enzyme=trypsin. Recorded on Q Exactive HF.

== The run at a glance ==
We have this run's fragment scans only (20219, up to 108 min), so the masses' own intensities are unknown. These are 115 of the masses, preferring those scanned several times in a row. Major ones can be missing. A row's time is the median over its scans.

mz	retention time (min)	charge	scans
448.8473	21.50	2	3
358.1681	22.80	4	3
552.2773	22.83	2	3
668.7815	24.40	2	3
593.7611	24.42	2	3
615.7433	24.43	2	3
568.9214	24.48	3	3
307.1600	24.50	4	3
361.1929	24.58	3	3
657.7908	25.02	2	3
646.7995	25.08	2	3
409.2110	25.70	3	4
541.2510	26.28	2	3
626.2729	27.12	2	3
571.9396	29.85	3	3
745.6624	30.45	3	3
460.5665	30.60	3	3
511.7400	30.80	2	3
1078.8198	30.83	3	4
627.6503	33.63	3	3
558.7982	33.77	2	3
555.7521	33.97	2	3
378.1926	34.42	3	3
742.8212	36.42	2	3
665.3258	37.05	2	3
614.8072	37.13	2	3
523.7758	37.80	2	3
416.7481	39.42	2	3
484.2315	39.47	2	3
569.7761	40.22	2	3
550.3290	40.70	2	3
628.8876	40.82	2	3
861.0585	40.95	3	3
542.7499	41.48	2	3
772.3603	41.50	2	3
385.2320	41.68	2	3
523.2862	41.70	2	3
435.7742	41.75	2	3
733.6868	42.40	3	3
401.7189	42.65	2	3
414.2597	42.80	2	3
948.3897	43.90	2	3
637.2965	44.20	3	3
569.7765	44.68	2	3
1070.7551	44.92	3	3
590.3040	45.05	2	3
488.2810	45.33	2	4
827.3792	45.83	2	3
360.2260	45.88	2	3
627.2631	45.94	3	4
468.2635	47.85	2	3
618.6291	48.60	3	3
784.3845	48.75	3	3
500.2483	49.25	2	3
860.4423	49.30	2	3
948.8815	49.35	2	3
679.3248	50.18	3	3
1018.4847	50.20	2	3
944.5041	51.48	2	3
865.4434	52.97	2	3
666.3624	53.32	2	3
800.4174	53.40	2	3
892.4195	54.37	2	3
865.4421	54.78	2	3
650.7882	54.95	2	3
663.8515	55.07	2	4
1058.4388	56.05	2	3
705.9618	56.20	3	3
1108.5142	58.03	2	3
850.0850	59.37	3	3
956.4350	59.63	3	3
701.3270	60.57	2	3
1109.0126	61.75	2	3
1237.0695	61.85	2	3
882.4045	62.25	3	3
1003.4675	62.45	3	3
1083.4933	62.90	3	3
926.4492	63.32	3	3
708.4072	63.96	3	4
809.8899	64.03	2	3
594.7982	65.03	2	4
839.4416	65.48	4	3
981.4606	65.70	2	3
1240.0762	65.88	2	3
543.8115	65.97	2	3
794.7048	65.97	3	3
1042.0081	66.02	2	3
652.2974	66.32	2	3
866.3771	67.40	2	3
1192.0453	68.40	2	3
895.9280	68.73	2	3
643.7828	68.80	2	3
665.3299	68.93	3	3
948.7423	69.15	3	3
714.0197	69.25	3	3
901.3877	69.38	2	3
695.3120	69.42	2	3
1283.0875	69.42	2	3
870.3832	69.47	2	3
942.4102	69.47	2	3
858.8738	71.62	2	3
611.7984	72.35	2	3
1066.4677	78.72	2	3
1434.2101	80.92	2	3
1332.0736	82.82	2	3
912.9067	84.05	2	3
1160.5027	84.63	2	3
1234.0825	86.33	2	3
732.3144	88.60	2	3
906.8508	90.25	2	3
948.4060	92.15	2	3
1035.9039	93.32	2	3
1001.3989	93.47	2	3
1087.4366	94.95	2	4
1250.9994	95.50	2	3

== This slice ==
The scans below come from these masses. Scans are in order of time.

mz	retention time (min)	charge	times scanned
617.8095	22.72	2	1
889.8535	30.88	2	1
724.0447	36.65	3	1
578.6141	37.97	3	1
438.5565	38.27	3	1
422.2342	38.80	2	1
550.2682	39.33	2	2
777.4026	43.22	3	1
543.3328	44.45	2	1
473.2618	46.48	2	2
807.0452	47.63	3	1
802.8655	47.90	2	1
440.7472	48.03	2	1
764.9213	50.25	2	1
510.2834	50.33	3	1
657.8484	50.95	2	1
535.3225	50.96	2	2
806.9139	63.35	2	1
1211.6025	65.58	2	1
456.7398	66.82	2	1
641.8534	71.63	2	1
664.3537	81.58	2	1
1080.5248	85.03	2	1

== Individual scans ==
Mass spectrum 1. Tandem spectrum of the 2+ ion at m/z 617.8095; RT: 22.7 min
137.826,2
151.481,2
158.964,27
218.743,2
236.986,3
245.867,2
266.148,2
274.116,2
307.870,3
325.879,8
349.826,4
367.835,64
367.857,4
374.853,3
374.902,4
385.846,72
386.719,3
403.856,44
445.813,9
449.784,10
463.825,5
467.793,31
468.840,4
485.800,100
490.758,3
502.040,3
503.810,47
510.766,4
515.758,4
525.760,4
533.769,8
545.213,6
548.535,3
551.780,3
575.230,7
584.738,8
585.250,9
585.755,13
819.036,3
Explained peaks: none made
Top candidate: unidentified

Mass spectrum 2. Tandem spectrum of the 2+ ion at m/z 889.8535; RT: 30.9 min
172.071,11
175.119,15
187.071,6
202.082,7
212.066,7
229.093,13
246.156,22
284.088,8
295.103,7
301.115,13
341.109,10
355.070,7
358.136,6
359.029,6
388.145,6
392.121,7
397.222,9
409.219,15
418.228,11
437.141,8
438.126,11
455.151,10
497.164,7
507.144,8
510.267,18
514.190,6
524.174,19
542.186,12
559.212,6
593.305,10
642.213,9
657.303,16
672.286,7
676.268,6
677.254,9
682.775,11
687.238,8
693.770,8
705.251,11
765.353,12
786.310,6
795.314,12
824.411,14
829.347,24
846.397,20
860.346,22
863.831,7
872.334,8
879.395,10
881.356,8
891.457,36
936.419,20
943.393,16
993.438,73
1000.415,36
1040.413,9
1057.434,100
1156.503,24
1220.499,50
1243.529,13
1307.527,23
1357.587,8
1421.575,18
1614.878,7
Explained peaks: b2 (172.07) | y1 (175.12) | internal GE (187.07) | internal NS (202.08) | b3-NH3 (212.07) | b3 (229.09) | y2 (246.16) | internal NGE (301.12) | b4-NH3 (341.11) | b4 (358.14) | internal GENS (388.15) | y3 (409.22) | b5-NH3 (455.15) | y4 (510.27) | b6-NH3 (542.19) | b6 (559.21) | y5-CH4SO (593.31) | y5 (657.30) | b7-NH3 (705.25) | y7-CH4SO (765.35) | y15-H2O(2+) (795.31) | y7 (829.35) | y8-CH4SO (879.40) | y9-CH4SO (936.42) | y8 (943.39) | y10-CH4SO (993.44) | y9 (1000.42) | y10-NH3 (1040.41) | y10 (1057.43) | y11-CH4SO (1156.50) | y11 (1220.50) | y12-CH4SO (1243.53) | y12 (1307.53) | y13 (1421.58)
Top candidate: GNGENSYGGNGDM[Oxidation]TYAR
Estimated probability: 99%

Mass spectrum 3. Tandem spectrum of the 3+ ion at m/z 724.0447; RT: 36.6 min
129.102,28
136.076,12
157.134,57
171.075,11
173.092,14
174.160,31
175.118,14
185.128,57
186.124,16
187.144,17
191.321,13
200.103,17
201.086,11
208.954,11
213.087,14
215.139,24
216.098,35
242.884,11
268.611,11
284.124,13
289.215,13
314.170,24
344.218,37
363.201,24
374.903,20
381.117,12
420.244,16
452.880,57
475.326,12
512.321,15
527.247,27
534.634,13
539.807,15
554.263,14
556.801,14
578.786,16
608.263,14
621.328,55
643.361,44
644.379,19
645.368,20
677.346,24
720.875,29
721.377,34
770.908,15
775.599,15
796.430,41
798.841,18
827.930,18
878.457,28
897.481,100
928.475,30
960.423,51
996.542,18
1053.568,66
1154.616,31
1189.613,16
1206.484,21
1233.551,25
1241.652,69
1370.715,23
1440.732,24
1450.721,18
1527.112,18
Explained peaks: y1-H2O (129.10) | a2 (157.13) | b2 (185.13) | b3 (314.17) | y7(2+) (363.20) | y4 (420.24) | y13(2+) (621.33) | y15(2+) (720.88) | y15(2+)+i (721.38) | y8 (796.43) | y9 (897.48) | b9 (928.48) | y10 (996.54) | y11 (1053.57) | y12 (1154.62) | y13 (1241.65) | y15 (1440.73)
Top candidate: IAETTNVAQSTGVTAPHATATK with an M+1 precursor
Estimated probability: 95%

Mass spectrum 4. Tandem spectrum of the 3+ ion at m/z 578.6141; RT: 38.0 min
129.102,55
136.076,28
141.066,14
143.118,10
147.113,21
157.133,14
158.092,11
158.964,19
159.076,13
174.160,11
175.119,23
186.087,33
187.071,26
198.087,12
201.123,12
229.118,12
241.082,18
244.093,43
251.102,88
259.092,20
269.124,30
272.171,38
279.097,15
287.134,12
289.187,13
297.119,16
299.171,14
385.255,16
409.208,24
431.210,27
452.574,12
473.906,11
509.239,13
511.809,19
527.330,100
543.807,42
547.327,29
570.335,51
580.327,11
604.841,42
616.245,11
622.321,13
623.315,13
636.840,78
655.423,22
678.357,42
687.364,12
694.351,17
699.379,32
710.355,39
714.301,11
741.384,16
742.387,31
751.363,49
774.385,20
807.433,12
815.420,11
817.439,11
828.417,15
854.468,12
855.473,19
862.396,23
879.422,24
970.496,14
Explained peaks: y1-NH3 (158.09) | a2 (159.08) | y1 (175.12) | b2 (187.07) | b3 (244.09) | b4-H2O (297.12) | y10-CH4SO(2+) (511.81) | y5 (527.33) | y10(2+) (543.81) | y12-CH4SO(2+) (604.84) | y12(2+) (636.84) | y6 (655.42) | y13-CH4SO(2+) (678.36) | y13(2+) (710.36) | y15-CH4SO(2+) (742.39) | y15(2+) (774.39)
Top candidate: ADGAM[Oxidation]DAGNM[Oxidation]LKPALAR
Estimated probability: 99%
Probable second peptide in the scan: DYQELM[Oxidation]NTK (2+, m/z 579.26): y1 (147.11) | b2 (279.10) | y4 (509.24) | y5 (622.32) | y6 (751.36) | y7 (879.42)

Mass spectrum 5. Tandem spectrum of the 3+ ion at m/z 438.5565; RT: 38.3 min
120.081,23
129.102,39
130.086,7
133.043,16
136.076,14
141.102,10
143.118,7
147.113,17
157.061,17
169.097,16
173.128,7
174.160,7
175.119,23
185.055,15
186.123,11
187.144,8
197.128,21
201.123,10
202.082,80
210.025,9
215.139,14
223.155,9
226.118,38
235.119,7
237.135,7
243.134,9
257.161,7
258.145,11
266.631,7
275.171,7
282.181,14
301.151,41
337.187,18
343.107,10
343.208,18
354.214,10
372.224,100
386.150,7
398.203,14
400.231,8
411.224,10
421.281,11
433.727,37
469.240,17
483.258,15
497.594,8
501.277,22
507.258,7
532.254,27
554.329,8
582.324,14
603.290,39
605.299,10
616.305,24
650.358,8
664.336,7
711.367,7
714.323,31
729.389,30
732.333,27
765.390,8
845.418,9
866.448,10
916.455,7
Explained peaks: y1-H2O (129.10) | y1-NH3 (130.09) | Imm-C(cam) (133.04) | internal PA-CO (141.10) | y1 (147.11) | internal PA (169.10) | b2-NH3 (185.06) | internal VP (197.13) | b2 (202.08) | internal LE-CO (215.14) | internal PQ (226.12) | internal LE (243.13) | y2-H2O (257.16) | y2-NH3 (258.15) | y4(2+) (266.63) | y2 (275.17) | internal PAL (282.18) | b3 (301.15) | y3-H2O (354.21) | y3 (372.22) | internal C[Carbamidomethyl]PQ (386.15) | b4 (398.20) | internal PALE (411.22) | b5 (469.24) | y9(2+) (507.26) | y4 (532.25) | a6 (554.33) | b6 (582.32) | y5 (603.29) | y11-NH3(2+) (605.30) | b7 (711.37) | y6-H2O (714.32) | y6 (732.33) | y7 (845.42) | y8 (916.46)
Top candidate: SNVPALEAC[Carbamidomethyl]PQK
Estimated probability: 99%

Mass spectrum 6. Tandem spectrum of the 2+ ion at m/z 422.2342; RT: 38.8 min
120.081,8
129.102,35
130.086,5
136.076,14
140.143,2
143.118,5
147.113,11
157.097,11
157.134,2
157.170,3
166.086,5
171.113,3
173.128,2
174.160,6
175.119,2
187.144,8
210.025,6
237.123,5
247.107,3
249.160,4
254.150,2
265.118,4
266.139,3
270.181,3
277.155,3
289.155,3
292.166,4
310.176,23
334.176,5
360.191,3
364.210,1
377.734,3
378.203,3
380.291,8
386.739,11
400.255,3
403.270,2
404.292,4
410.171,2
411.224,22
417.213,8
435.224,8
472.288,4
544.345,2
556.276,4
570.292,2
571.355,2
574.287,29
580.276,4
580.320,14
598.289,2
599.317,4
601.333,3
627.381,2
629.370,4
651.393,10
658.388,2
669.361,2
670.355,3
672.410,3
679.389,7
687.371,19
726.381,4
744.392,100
Explained peaks: a2 (129.10) | y1-NH3 (130.09) | Imm-Y (136.08) | internal GL-CO (143.12) | y1 (147.11) | b2 (157.10) | internal GL (171.11) | internal YT-CO (237.12) | internal YT-H2O (247.11) | internal LY-CO (249.16) | internal YT (265.12) | b3 (270.18) | internal LY (277.16) | y2-H2O (292.17) | y2 (310.18) | internal GLY (334.18) | internal LYT-H2O (360.19) | internal LYT (378.20) | y3 (411.22) | internal GLYT (435.22) | y4-H2O (556.28) | y4 (574.29) | y5-H2O (669.36) | y5 (687.37) | y6-H2O (726.38) | y6 (744.39)
Top candidate: VGLYTYK
Estimated probability: 99%

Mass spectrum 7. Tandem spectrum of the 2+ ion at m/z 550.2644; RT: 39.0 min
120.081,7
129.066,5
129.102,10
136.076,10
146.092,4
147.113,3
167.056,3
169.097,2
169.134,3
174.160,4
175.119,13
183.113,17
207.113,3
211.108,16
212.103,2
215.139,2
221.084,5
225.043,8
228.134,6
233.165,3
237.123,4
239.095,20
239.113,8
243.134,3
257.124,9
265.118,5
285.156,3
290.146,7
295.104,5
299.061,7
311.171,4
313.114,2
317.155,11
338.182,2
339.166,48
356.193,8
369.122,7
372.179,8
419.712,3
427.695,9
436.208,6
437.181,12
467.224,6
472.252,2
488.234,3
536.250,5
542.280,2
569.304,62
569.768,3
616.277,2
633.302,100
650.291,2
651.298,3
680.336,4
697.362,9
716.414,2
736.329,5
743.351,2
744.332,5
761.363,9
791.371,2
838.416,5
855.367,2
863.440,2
Explained peaks: y1 (175.12) | a2 (183.11) | b2 (211.11) | internal VQ (228.13) | internal QQ (257.12) | y5-CH4SO(2+) (285.16) | y2 (290.15) | a3 (311.17) | y5(2+) (317.16) | b3 (339.17) | internal VQQ (356.19) | y6-H2O(2+) (372.18) | y7-H2O(2+) (436.21) | y3 (437.18) | b4 (467.22) | y4-CH4SO (472.25) | y4 (536.25) | y5-CH4SO (569.30) | y5-NH3 (616.28) | y5 (633.30) | y6-CH4SO (697.36) | y6-H2O (743.35) | y6-NH3 (744.33) | y6 (761.36)
Top candidate: [Gln->pyro-Glu]-QVQQPVM[Oxidation]DR
Estimated probability: 99%

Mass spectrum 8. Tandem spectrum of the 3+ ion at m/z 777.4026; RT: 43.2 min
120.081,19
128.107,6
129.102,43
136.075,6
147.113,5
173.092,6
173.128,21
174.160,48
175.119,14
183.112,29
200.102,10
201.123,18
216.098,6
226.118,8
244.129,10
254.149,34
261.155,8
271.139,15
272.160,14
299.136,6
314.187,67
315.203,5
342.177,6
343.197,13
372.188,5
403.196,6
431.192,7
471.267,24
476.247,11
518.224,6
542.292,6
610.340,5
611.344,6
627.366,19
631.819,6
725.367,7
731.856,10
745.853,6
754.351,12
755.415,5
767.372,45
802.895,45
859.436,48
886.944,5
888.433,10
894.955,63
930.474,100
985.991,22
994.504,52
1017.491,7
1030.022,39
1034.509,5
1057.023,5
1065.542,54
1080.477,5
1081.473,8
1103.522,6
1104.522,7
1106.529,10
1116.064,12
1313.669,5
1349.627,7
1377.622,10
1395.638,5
Explained peaks: y1-H2O (129.10) | y1 (147.11) | internal TA (173.09) | a2 (173.13) | b2-H2O (183.11) | internal AQ (200.10) | b2 (201.12) | internal SQ (216.10) | y2-NH3 (244.13) | b3-H2O (254.15) | y2 (261.16) | internal AAQ (271.14) | b3 (272.16) | a4 (315.20) | internal AAQA (342.18) | b4 (343.20) | y3-NH3 (372.19) | y4 (476.25) | b6 (542.29) | y11(2+) (631.82) | y13(2+) (731.86) | y14(2+) (767.37) | y15(2+) (802.90) | y16(2+) (859.44) | y17(2+) (894.96) | y18(2+) (930.47) | y19-NH3(2+) (985.99) | y19(2+) (994.50) | y20(2+) (1030.02) | y21-NH3(2+) (1057.02) | y21(2+) (1065.54) | y10 (1106.53) | y22(2+) (1116.06)
Top candidate: VTAAQAALAAAERPTTTTESQNK
Estimated probability: 99%

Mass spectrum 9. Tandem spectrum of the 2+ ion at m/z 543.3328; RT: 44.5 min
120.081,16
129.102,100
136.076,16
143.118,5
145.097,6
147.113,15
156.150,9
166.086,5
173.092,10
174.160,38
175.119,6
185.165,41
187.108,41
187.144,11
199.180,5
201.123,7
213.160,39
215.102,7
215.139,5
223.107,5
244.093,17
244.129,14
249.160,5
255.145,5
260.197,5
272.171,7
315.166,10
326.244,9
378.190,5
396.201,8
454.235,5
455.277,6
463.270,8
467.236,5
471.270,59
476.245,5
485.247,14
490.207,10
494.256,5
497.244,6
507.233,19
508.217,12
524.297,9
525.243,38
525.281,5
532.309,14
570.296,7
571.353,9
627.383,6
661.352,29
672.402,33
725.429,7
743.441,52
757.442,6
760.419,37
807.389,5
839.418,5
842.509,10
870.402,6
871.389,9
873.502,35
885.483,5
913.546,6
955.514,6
Explained peaks: y1-H2O (129.10) | y1 (147.11) | a2 (185.17) | b2 (213.16) | y2 (260.20) | b3 (326.24) | y5 (532.31) | y6 (661.35) | y7 (760.42) | y8 (873.50)
Top candidate: VLIVEGSQIK
Estimated probability: 95%

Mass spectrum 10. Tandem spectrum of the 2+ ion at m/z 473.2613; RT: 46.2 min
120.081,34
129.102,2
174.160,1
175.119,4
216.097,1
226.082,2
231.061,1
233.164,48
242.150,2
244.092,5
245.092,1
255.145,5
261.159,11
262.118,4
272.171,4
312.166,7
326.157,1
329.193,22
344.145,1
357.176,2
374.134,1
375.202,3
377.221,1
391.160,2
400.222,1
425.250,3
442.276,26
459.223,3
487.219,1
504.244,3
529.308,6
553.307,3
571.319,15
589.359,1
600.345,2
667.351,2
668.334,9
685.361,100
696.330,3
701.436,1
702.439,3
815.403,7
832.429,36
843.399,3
Explained peaks: Imm-F (120.08) | y1 (175.12) | internal NE-CO (216.10) | internal NE-H2O (226.08) | a2 (233.16) | internal NE (244.09) | y2-NH3 (255.15) | b2 (261.16) | internal FN (262.12) | y2 (272.17) | y3-NH3 (312.17) | y3 (329.19) | internal NEL (357.18) | b3 (375.20) | internal FNE (391.16) | y4-NH3 (425.25) | y4 (442.28) | b4-NH3 (487.22) | b4 (504.24) | y5-H2O (553.31) | y5 (571.32) | y6-H2O (667.35) | y6-NH3 (668.33) | y6 (685.36) | y7-NH3 (815.40) | y7 (832.43)
Top candidate: LFNELGPR
Estimated probability: 99%

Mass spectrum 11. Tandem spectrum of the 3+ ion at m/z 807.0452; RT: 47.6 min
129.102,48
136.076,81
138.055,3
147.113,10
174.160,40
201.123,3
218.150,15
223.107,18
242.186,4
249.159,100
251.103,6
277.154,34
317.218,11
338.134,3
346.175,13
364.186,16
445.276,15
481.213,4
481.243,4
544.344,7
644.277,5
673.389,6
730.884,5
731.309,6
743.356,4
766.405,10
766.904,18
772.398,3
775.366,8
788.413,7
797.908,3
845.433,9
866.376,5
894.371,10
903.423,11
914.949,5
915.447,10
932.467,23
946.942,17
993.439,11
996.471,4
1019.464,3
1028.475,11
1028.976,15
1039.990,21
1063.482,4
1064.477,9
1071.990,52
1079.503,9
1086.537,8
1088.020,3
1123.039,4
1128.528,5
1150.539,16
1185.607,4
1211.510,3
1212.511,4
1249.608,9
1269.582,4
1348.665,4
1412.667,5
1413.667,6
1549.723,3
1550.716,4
Explained peaks: y1-H2O (129.10) | Imm-Y (136.08) | y1 (147.11) | y2-NH3 (201.12) | y2 (218.15) | internal SY-CO (223.11) | a2 (249.16) | internal SY (251.10) | b2 (277.15) | y3 (317.22) | internal SYS (338.13) | b3-H2O (346.18) | b3 (364.19) | y5 (445.28) | internal YVAM[Oxidation] (481.21) | y6 (544.34) | y7 (673.39) | y15(2+) (775.37) | y8 (788.41) | y9 (845.43) | y18(2+) (903.42) | y19-CH4SO(2+) (914.95) | y10-NH3 (915.45) | y10 (932.47) | y19(2+) (946.94) | y20-CH4SO(2+) (996.47) | y20-H2O(2+) (1019.46) | y20(2+) (1028.48) | y20(2+)+i (1028.98) | y21-CH4SO(2+) (1039.99) | y21-NH3(2+) (1063.48) | y21(2+) (1071.99) | y11 (1079.50) | y12-CH4SO (1086.54) | y22(2+) (1128.53) | y12 (1150.54) | y13-CH4SO (1185.61) | y13 (1249.61) | b11 (1269.58) | y14-CH4SO (1348.67) | y14 (1412.67) | y14+i (1413.67) | y15 (1549.72) | y15+i (1550.72)
Top candidate: YLSYSGAQHYVAM[Oxidation]SGDEVGAVAK
Estimated probability: 99%

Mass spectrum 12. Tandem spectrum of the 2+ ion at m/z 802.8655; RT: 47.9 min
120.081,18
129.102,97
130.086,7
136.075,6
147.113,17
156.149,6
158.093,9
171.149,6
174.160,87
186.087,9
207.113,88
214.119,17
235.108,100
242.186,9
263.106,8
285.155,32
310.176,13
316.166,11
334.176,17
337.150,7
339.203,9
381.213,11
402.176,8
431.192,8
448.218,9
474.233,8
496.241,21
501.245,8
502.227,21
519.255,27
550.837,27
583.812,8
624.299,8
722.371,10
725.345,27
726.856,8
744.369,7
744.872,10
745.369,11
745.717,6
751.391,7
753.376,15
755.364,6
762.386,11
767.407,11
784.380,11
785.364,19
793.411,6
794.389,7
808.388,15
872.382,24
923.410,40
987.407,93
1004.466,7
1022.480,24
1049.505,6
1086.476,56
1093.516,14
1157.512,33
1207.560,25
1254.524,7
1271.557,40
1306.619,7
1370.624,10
Explained peaks: Imm-F (120.08) | y1-H2O (129.10) | y1-NH3 (130.09) | Imm-Y (136.08) | y1 (147.11) | internal NA-CO (158.09) | internal NA (186.09) | a2 (207.11) | internal VN (214.12) | b2 (235.11) | internal VNA (285.16) | y2 (310.18) | b3-H2O (316.17) | b3 (334.18) | y3 (381.21) | b4-NH3 (431.19) | b4 (448.22) | y4 (496.24) | b5-H2O (501.25) | b5-NH3 (502.23) | b5 (519.26) | y5 (624.30) | y6 (725.35) | y7-CH4SO (808.39) | y7 (872.38) | y8-CH4SO (923.41) | y8 (987.41) | y9-CH4SO (1022.48) | y9 (1086.48) | y10-CH4SO (1093.52) | y10 (1157.51) | y11-CH4SO (1207.56) | y11-NH3 (1254.52) | y11 (1271.56) | y12-CH4SO (1306.62) | y12 (1370.62)
Top candidate: SFVNAVDM[Oxidation]TQDAYK
Estimated probability: 99%

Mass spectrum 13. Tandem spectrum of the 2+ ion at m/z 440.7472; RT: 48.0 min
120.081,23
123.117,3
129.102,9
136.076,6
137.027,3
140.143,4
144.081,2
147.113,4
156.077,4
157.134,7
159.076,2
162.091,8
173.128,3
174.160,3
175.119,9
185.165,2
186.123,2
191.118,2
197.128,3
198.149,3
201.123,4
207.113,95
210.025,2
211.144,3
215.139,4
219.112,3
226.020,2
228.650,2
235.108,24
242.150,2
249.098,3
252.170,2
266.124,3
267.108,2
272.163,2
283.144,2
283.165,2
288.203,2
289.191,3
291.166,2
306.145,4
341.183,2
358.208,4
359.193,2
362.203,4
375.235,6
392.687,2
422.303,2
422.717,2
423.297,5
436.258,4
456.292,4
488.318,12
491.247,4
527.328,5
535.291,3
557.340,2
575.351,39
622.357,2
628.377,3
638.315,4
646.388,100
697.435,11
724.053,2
Explained peaks: Imm-F (120.08) | internal AS (159.08) | internal SL-CO (173.13) | y1 (175.12) | internal FA-CO (191.12) | internal SL (201.12) | a2 (207.11) | internal FA (219.11) | b2 (235.11) | y2 (288.20) | b3 (306.15) | y3-NH3 (358.21) | internal ASLS (359.19) | y3 (375.24) | y4 (488.32) | y5-H2O (557.34) | y5 (575.35) | y6-H2O (628.38) | y6 (646.39)
Top candidate: SFASLSLR
Estimated probability: 99%

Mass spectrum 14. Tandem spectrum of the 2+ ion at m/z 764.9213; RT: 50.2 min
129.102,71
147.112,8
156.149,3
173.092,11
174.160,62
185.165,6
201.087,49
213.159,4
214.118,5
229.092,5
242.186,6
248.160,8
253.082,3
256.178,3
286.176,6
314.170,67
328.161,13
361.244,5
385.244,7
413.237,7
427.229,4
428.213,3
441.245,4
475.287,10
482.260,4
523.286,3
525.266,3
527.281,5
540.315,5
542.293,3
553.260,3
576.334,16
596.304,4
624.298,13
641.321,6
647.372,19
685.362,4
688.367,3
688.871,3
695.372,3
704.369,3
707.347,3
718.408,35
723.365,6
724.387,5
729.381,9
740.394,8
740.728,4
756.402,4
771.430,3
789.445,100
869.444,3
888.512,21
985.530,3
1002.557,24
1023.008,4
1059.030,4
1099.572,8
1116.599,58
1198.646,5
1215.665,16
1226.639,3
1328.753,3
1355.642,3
Explained peaks: y1-H2O (129.10) | y1 (147.11) | a2 (173.09) | internal LV-CO (185.17) | b2 (201.09) | internal LV (213.16) | internal VN (214.12) | internal NN (229.09) | y2 (248.16) | a3 (286.18) | b3 (314.17) | internal VNN (328.16) | y3 (361.24) | a4 (385.24) | b4 (413.24) | internal VNNV (427.23) | internal LVNN (441.25) | y4 (475.29) | b5 (527.28) | y5 (576.33) | b6-NH3 (624.30) | b6 (641.32) | y6 (647.37) | y7 (718.41) | b7-NH3 (723.37) | b7 (740.39) | prec-NH3(2+) (756.40) | y8-H2O (771.43) | y8 (789.45) | y9 (888.51) | y10-NH3 (985.53) | y10 (1002.56) | y11-NH3 (1099.57) | y11 (1116.60) | y12-NH3 (1198.65) | y12 (1215.67) | y13 (1328.75)
Top candidate: AELVNNVAAATNLTK
Estimated probability: 99%

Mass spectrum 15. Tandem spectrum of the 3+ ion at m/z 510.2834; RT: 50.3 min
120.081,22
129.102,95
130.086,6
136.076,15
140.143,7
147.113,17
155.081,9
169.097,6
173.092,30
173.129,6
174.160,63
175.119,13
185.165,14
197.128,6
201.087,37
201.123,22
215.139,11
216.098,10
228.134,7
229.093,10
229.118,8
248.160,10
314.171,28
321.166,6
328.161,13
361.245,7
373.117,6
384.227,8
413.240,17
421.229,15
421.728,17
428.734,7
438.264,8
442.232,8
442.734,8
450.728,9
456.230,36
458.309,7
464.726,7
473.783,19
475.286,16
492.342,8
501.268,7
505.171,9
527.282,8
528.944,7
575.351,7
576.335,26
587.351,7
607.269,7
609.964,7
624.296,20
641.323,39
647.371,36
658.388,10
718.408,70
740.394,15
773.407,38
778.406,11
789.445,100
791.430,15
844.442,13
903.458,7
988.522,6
Same neutral mass as scan 14, at another charge and at about the same time. The peaks in common include that scan's y1, y2, y3, y4, y5, y6, y7 and y8.
Explained peaks: y1-H2O (129.10) | y1-NH3 (130.09) | y1 (147.11) | a2 (173.09) | internal LT-H2O (197.13) | b2 (201.09) | internal LT (215.14) | internal TN (216.10) | internal NL (228.13) | internal NN (229.09) | y2 (248.16) | b3 (314.17) | internal VNN (328.16) | y3 (361.25) | b4 (413.24) | y4 (475.29) | b5 (527.28) | y5 (576.34) | b6-NH3 (624.30) | b6 (641.32) | y6 (647.37) | y7 (718.41) | b7 (740.39) | y8 (789.45)
Top candidate: AELVNNVAAATNLTK
Estimated probability: 99%

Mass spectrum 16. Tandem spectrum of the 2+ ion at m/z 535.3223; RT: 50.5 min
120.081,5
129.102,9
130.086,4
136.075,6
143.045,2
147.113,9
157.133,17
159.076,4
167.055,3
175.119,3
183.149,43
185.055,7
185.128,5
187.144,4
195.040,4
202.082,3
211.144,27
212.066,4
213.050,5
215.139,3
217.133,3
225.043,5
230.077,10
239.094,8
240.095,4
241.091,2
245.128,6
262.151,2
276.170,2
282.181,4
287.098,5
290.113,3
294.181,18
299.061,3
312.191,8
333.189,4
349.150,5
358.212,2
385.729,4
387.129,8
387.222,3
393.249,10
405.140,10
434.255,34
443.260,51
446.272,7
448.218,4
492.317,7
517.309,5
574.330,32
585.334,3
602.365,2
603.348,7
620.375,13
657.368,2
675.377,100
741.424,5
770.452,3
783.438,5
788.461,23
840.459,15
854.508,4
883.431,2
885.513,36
Explained peaks: a2 (157.13) | internal TG (159.08) | y1 (175.12) | internal LP-CO (183.15) | b2 (185.13) | internal LT-CO (187.14) | internal LP (211.14) | internal LT (215.14) | y2 (262.15) | b3 (282.18) | internal PLT-H2O (294.18) | internal PLT (312.19) | y3 (333.19) | y8-H2O(2+) (385.73) | y9-H2O(2+) (434.26) | y9(2+) (443.26) | y4 (446.27) | y5 (517.31) | y6 (574.33) | y7-H2O (657.37) | y7 (675.38) | y8-H2O (770.45) | y8 (788.46) | y9 (885.51)
Top candidate: ALPLTGALASR
Estimated probability: 99%

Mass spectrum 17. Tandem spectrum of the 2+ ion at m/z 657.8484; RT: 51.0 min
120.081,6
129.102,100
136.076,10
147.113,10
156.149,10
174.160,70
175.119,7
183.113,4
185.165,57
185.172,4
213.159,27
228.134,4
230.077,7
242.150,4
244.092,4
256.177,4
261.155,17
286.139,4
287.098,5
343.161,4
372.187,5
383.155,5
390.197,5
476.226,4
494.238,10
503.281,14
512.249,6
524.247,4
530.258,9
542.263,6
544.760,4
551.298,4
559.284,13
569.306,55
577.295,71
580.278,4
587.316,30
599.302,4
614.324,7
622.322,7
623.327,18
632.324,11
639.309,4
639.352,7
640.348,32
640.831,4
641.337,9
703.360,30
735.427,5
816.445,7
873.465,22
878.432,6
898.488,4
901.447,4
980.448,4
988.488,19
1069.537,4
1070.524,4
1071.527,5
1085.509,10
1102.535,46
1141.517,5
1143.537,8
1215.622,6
Explained peaks: y1-H2O (129.10) | y1 (147.11) | a2 (185.17) | b2 (213.16) | internal GLA (242.15) | y2 (261.16) | internal DGL (286.14) | internal NDG (287.10) | internal LND (343.16) | y3-H2O (372.19) | y3 (390.20) | y4 (503.28) | y11-H2O(2+) (599.30) | y5 (632.32) | y6 (703.36) | y7 (816.45) | y8 (873.47) | y9 (988.49) | y10-NH3 (1085.51) | y10 (1102.54) | y11 (1215.62)
Top candidate: VLNDGLAELENK
Estimated probability: 99%

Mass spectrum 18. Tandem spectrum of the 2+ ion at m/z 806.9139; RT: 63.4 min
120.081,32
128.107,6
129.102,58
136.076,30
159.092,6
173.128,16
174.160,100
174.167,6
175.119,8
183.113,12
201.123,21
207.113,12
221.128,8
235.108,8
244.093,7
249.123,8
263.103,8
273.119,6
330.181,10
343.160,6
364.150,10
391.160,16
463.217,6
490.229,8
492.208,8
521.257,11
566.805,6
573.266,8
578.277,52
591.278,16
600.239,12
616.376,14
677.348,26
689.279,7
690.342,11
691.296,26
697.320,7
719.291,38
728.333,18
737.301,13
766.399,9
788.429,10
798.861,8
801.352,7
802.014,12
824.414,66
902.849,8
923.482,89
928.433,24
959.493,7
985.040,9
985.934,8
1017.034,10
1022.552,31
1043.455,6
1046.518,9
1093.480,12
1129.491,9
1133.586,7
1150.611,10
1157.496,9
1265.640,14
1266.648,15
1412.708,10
Explained peaks: Imm-F (120.08) | y1-H2O (129.10) | a2 (173.13) | b2-H2O (183.11) | b2 (201.12) | internal TF-CO (221.13) | internal FD-CO (235.11) | internal DQ (244.09) | internal TF (249.12) | internal FD (263.10) | b3-H2O (330.18) | internal DQV (343.16) | internal TFD (364.15) | internal FDQ (391.16) | b4 (463.22) | internal FDQV (490.23) | internal TFDQ (492.21) | y5 (521.26) | y11-H2O(2+) (566.81) | b5-H2O (573.27) | y6 (578.28) | b5 (591.28) | y7 (677.35) | b6 (690.34) | y8 (824.41) | y9 (923.48) | y10 (1022.55) | y11-NH3 (1133.59) | y11 (1150.61) | y12 (1265.64) | y12+i (1266.65) | y13 (1412.71)
Top candidate: VTFDQVVFVGGDTTK
Estimated probability: 99%

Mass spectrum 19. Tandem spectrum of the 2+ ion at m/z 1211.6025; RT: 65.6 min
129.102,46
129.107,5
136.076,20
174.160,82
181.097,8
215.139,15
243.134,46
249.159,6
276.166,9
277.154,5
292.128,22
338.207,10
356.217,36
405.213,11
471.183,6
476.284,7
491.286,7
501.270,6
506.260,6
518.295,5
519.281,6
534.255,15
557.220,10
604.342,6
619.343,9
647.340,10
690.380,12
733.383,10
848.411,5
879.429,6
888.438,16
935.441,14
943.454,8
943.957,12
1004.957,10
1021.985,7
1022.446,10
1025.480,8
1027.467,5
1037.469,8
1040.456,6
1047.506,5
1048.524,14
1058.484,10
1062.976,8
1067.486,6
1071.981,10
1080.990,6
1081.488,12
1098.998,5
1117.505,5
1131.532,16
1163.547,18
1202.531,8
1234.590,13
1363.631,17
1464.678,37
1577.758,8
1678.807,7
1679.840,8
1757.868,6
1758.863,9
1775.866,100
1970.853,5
Explained peaks: Imm-Y (136.08) | a2 (215.14) | b2 (243.13) | internal IY-CO (249.16) | y2 (276.17) | internal IY (277.15) | internal YQ (292.13) | b3-H2O (338.21) | b3 (356.22) | internal IYQ (405.21) | y4 (476.28) | a4 (491.29) | b4-H2O (501.27) | internal LIYQ (518.30) | b4 (519.28) | y5 (604.34) | a5 (619.34) | b5 (647.34) | y6 (733.38) | y7 (848.41) | y16-H2O(2+) (879.43) | y16(2+) (888.44) | y8 (935.44) | y17-H2O(2+) (943.45) | y17-NH3(2+) (943.96) | y18-NH3(2+) (1025.48) | y9 (1048.52) | y10 (1163.55) | y11 (1234.59) | y12 (1363.63) | y13 (1464.68) | y14 (1577.76) | y15 (1678.81) | y16-H2O (1757.87) | y16-H2O+i (1758.86) | y16 (1775.87)
Top candidate: ELIYQPTLTEADLSDEQTVTR
Estimated probability: 99%

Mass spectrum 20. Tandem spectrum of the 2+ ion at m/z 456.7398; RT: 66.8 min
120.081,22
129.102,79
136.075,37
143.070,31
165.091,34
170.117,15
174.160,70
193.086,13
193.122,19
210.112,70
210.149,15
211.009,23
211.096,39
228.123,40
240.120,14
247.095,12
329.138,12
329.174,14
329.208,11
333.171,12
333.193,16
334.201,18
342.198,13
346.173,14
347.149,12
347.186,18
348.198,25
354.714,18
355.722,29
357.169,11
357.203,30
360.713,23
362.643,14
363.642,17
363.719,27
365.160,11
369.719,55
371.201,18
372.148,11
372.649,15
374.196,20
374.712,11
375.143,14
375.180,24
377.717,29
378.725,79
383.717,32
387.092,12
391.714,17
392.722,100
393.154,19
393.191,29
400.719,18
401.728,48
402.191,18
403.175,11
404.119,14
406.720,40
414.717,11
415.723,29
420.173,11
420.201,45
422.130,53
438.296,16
Explained peaks: none made
Top candidate: unknown

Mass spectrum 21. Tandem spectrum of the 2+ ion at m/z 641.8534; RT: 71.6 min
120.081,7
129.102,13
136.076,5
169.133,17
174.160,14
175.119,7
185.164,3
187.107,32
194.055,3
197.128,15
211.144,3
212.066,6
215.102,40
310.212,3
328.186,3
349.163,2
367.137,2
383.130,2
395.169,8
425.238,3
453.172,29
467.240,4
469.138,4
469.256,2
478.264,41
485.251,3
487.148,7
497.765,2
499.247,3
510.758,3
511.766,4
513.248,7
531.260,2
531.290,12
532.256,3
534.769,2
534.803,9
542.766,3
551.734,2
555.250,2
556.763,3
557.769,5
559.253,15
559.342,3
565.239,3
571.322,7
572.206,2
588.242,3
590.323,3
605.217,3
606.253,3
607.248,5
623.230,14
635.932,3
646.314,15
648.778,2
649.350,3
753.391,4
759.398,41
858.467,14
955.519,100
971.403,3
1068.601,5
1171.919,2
Explained peaks: internal PV-CO (169.13) | y1 (175.12) | a2 (187.11) | internal PV (197.13) | internal LP (211.14) | b2 (215.10) | internal VLP (310.21) | b3 (328.19) | b4 (425.24) | y8-H2O(2+) (469.26) | y8(2+) (478.26) | y4 (531.29) | y9(2+) (534.80) | y5 (646.31) | y6 (759.40) | y7 (858.47) | y8 (955.52) | y9 (1068.60)
Top candidate: DVLPVLDNLER
Estimated probability: 99%

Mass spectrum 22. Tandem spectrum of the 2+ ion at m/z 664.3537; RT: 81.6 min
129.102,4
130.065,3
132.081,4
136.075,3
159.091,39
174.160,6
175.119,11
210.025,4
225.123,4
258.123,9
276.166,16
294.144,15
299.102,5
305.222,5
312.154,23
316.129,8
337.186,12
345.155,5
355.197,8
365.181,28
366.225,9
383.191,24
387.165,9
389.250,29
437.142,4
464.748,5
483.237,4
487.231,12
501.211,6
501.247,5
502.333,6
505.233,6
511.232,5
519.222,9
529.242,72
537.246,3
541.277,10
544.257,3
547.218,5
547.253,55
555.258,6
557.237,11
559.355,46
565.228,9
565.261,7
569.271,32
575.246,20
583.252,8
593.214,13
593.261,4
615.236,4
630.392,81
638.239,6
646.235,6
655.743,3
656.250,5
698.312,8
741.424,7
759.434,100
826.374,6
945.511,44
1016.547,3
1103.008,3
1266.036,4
Explained peaks: Imm-W (159.09) | y1 (175.12) | b2 (225.12) | internal AW (258.12) | y2 (276.17) | b3-H2O (294.14) | b3 (312.15) | internal WE (316.13) | internal SAW (345.16) | a4 (355.20) | b4-H2O (365.18) | b4 (383.19) | internal AWE (387.17) | y3 (389.25) | y8-NH3(2+) (464.75) | y4 (502.33) | a5 (541.28) | y5 (559.36) | b5 (569.27) | y6 (630.39) | b6 (698.31) | y7-H2O (741.42) | y7 (759.43) | b8 (826.37) | y8 (945.51) | y9 (1016.55)
Top candidate: [Gln->pyro-Glu]-QLSAWEAGILTR
Estimated probability: 99%

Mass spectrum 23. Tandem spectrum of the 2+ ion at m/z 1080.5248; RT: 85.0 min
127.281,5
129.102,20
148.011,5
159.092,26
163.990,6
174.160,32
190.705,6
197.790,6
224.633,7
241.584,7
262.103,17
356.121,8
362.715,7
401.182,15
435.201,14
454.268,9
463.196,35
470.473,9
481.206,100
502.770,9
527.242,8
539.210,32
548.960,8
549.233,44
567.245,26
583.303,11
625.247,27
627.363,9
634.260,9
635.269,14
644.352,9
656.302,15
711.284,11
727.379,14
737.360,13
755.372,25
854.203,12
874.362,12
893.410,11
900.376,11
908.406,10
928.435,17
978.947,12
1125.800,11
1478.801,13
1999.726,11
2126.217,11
Explained peaks: none made
Top candidate: unidentified

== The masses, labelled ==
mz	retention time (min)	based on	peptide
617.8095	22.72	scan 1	not assigned
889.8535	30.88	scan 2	GNGENSYGGNGDM[Oxidation]TYAR
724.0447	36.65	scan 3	IAETTNVAQSTGVTAPHATATK with an M+1 precursor
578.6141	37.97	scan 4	ADGAM[Oxidation]DAGNM[Oxidation]LKPALAR
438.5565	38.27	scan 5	SNVPALEAC[Carbamidomethyl]PQK
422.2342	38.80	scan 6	VGLYTYK
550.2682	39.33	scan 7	[Gln->pyro-Glu]-QVQQPVM[Oxidation]DR
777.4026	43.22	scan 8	VTAAQAALAAAERPTTTTESQNK
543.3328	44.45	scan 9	VLIVEGSQIK
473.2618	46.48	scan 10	LFNELGPR
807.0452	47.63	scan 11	YLSYSGAQHYVAM[Oxidation]SGDEVGAVAK
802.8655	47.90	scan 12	SFVNAVDM[Oxidation]TQDAYK
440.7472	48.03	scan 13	SFASLSLR
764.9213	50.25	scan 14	AELVNNVAAATNLTK
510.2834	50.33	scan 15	AELVNNVAAATNLTK
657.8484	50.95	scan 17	VLNDGLAELENK
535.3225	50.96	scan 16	ALPLTGALASR
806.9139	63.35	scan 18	VTFDQVVFVGGDTTK
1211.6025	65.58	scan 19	ELIYQPTLTEADLSDEQTVTR
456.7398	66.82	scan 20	not assigned
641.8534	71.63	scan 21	DVLPVLDNLER
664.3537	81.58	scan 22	[Gln->pyro-Glu]-QLSAWEAGILTR
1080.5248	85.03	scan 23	not assigned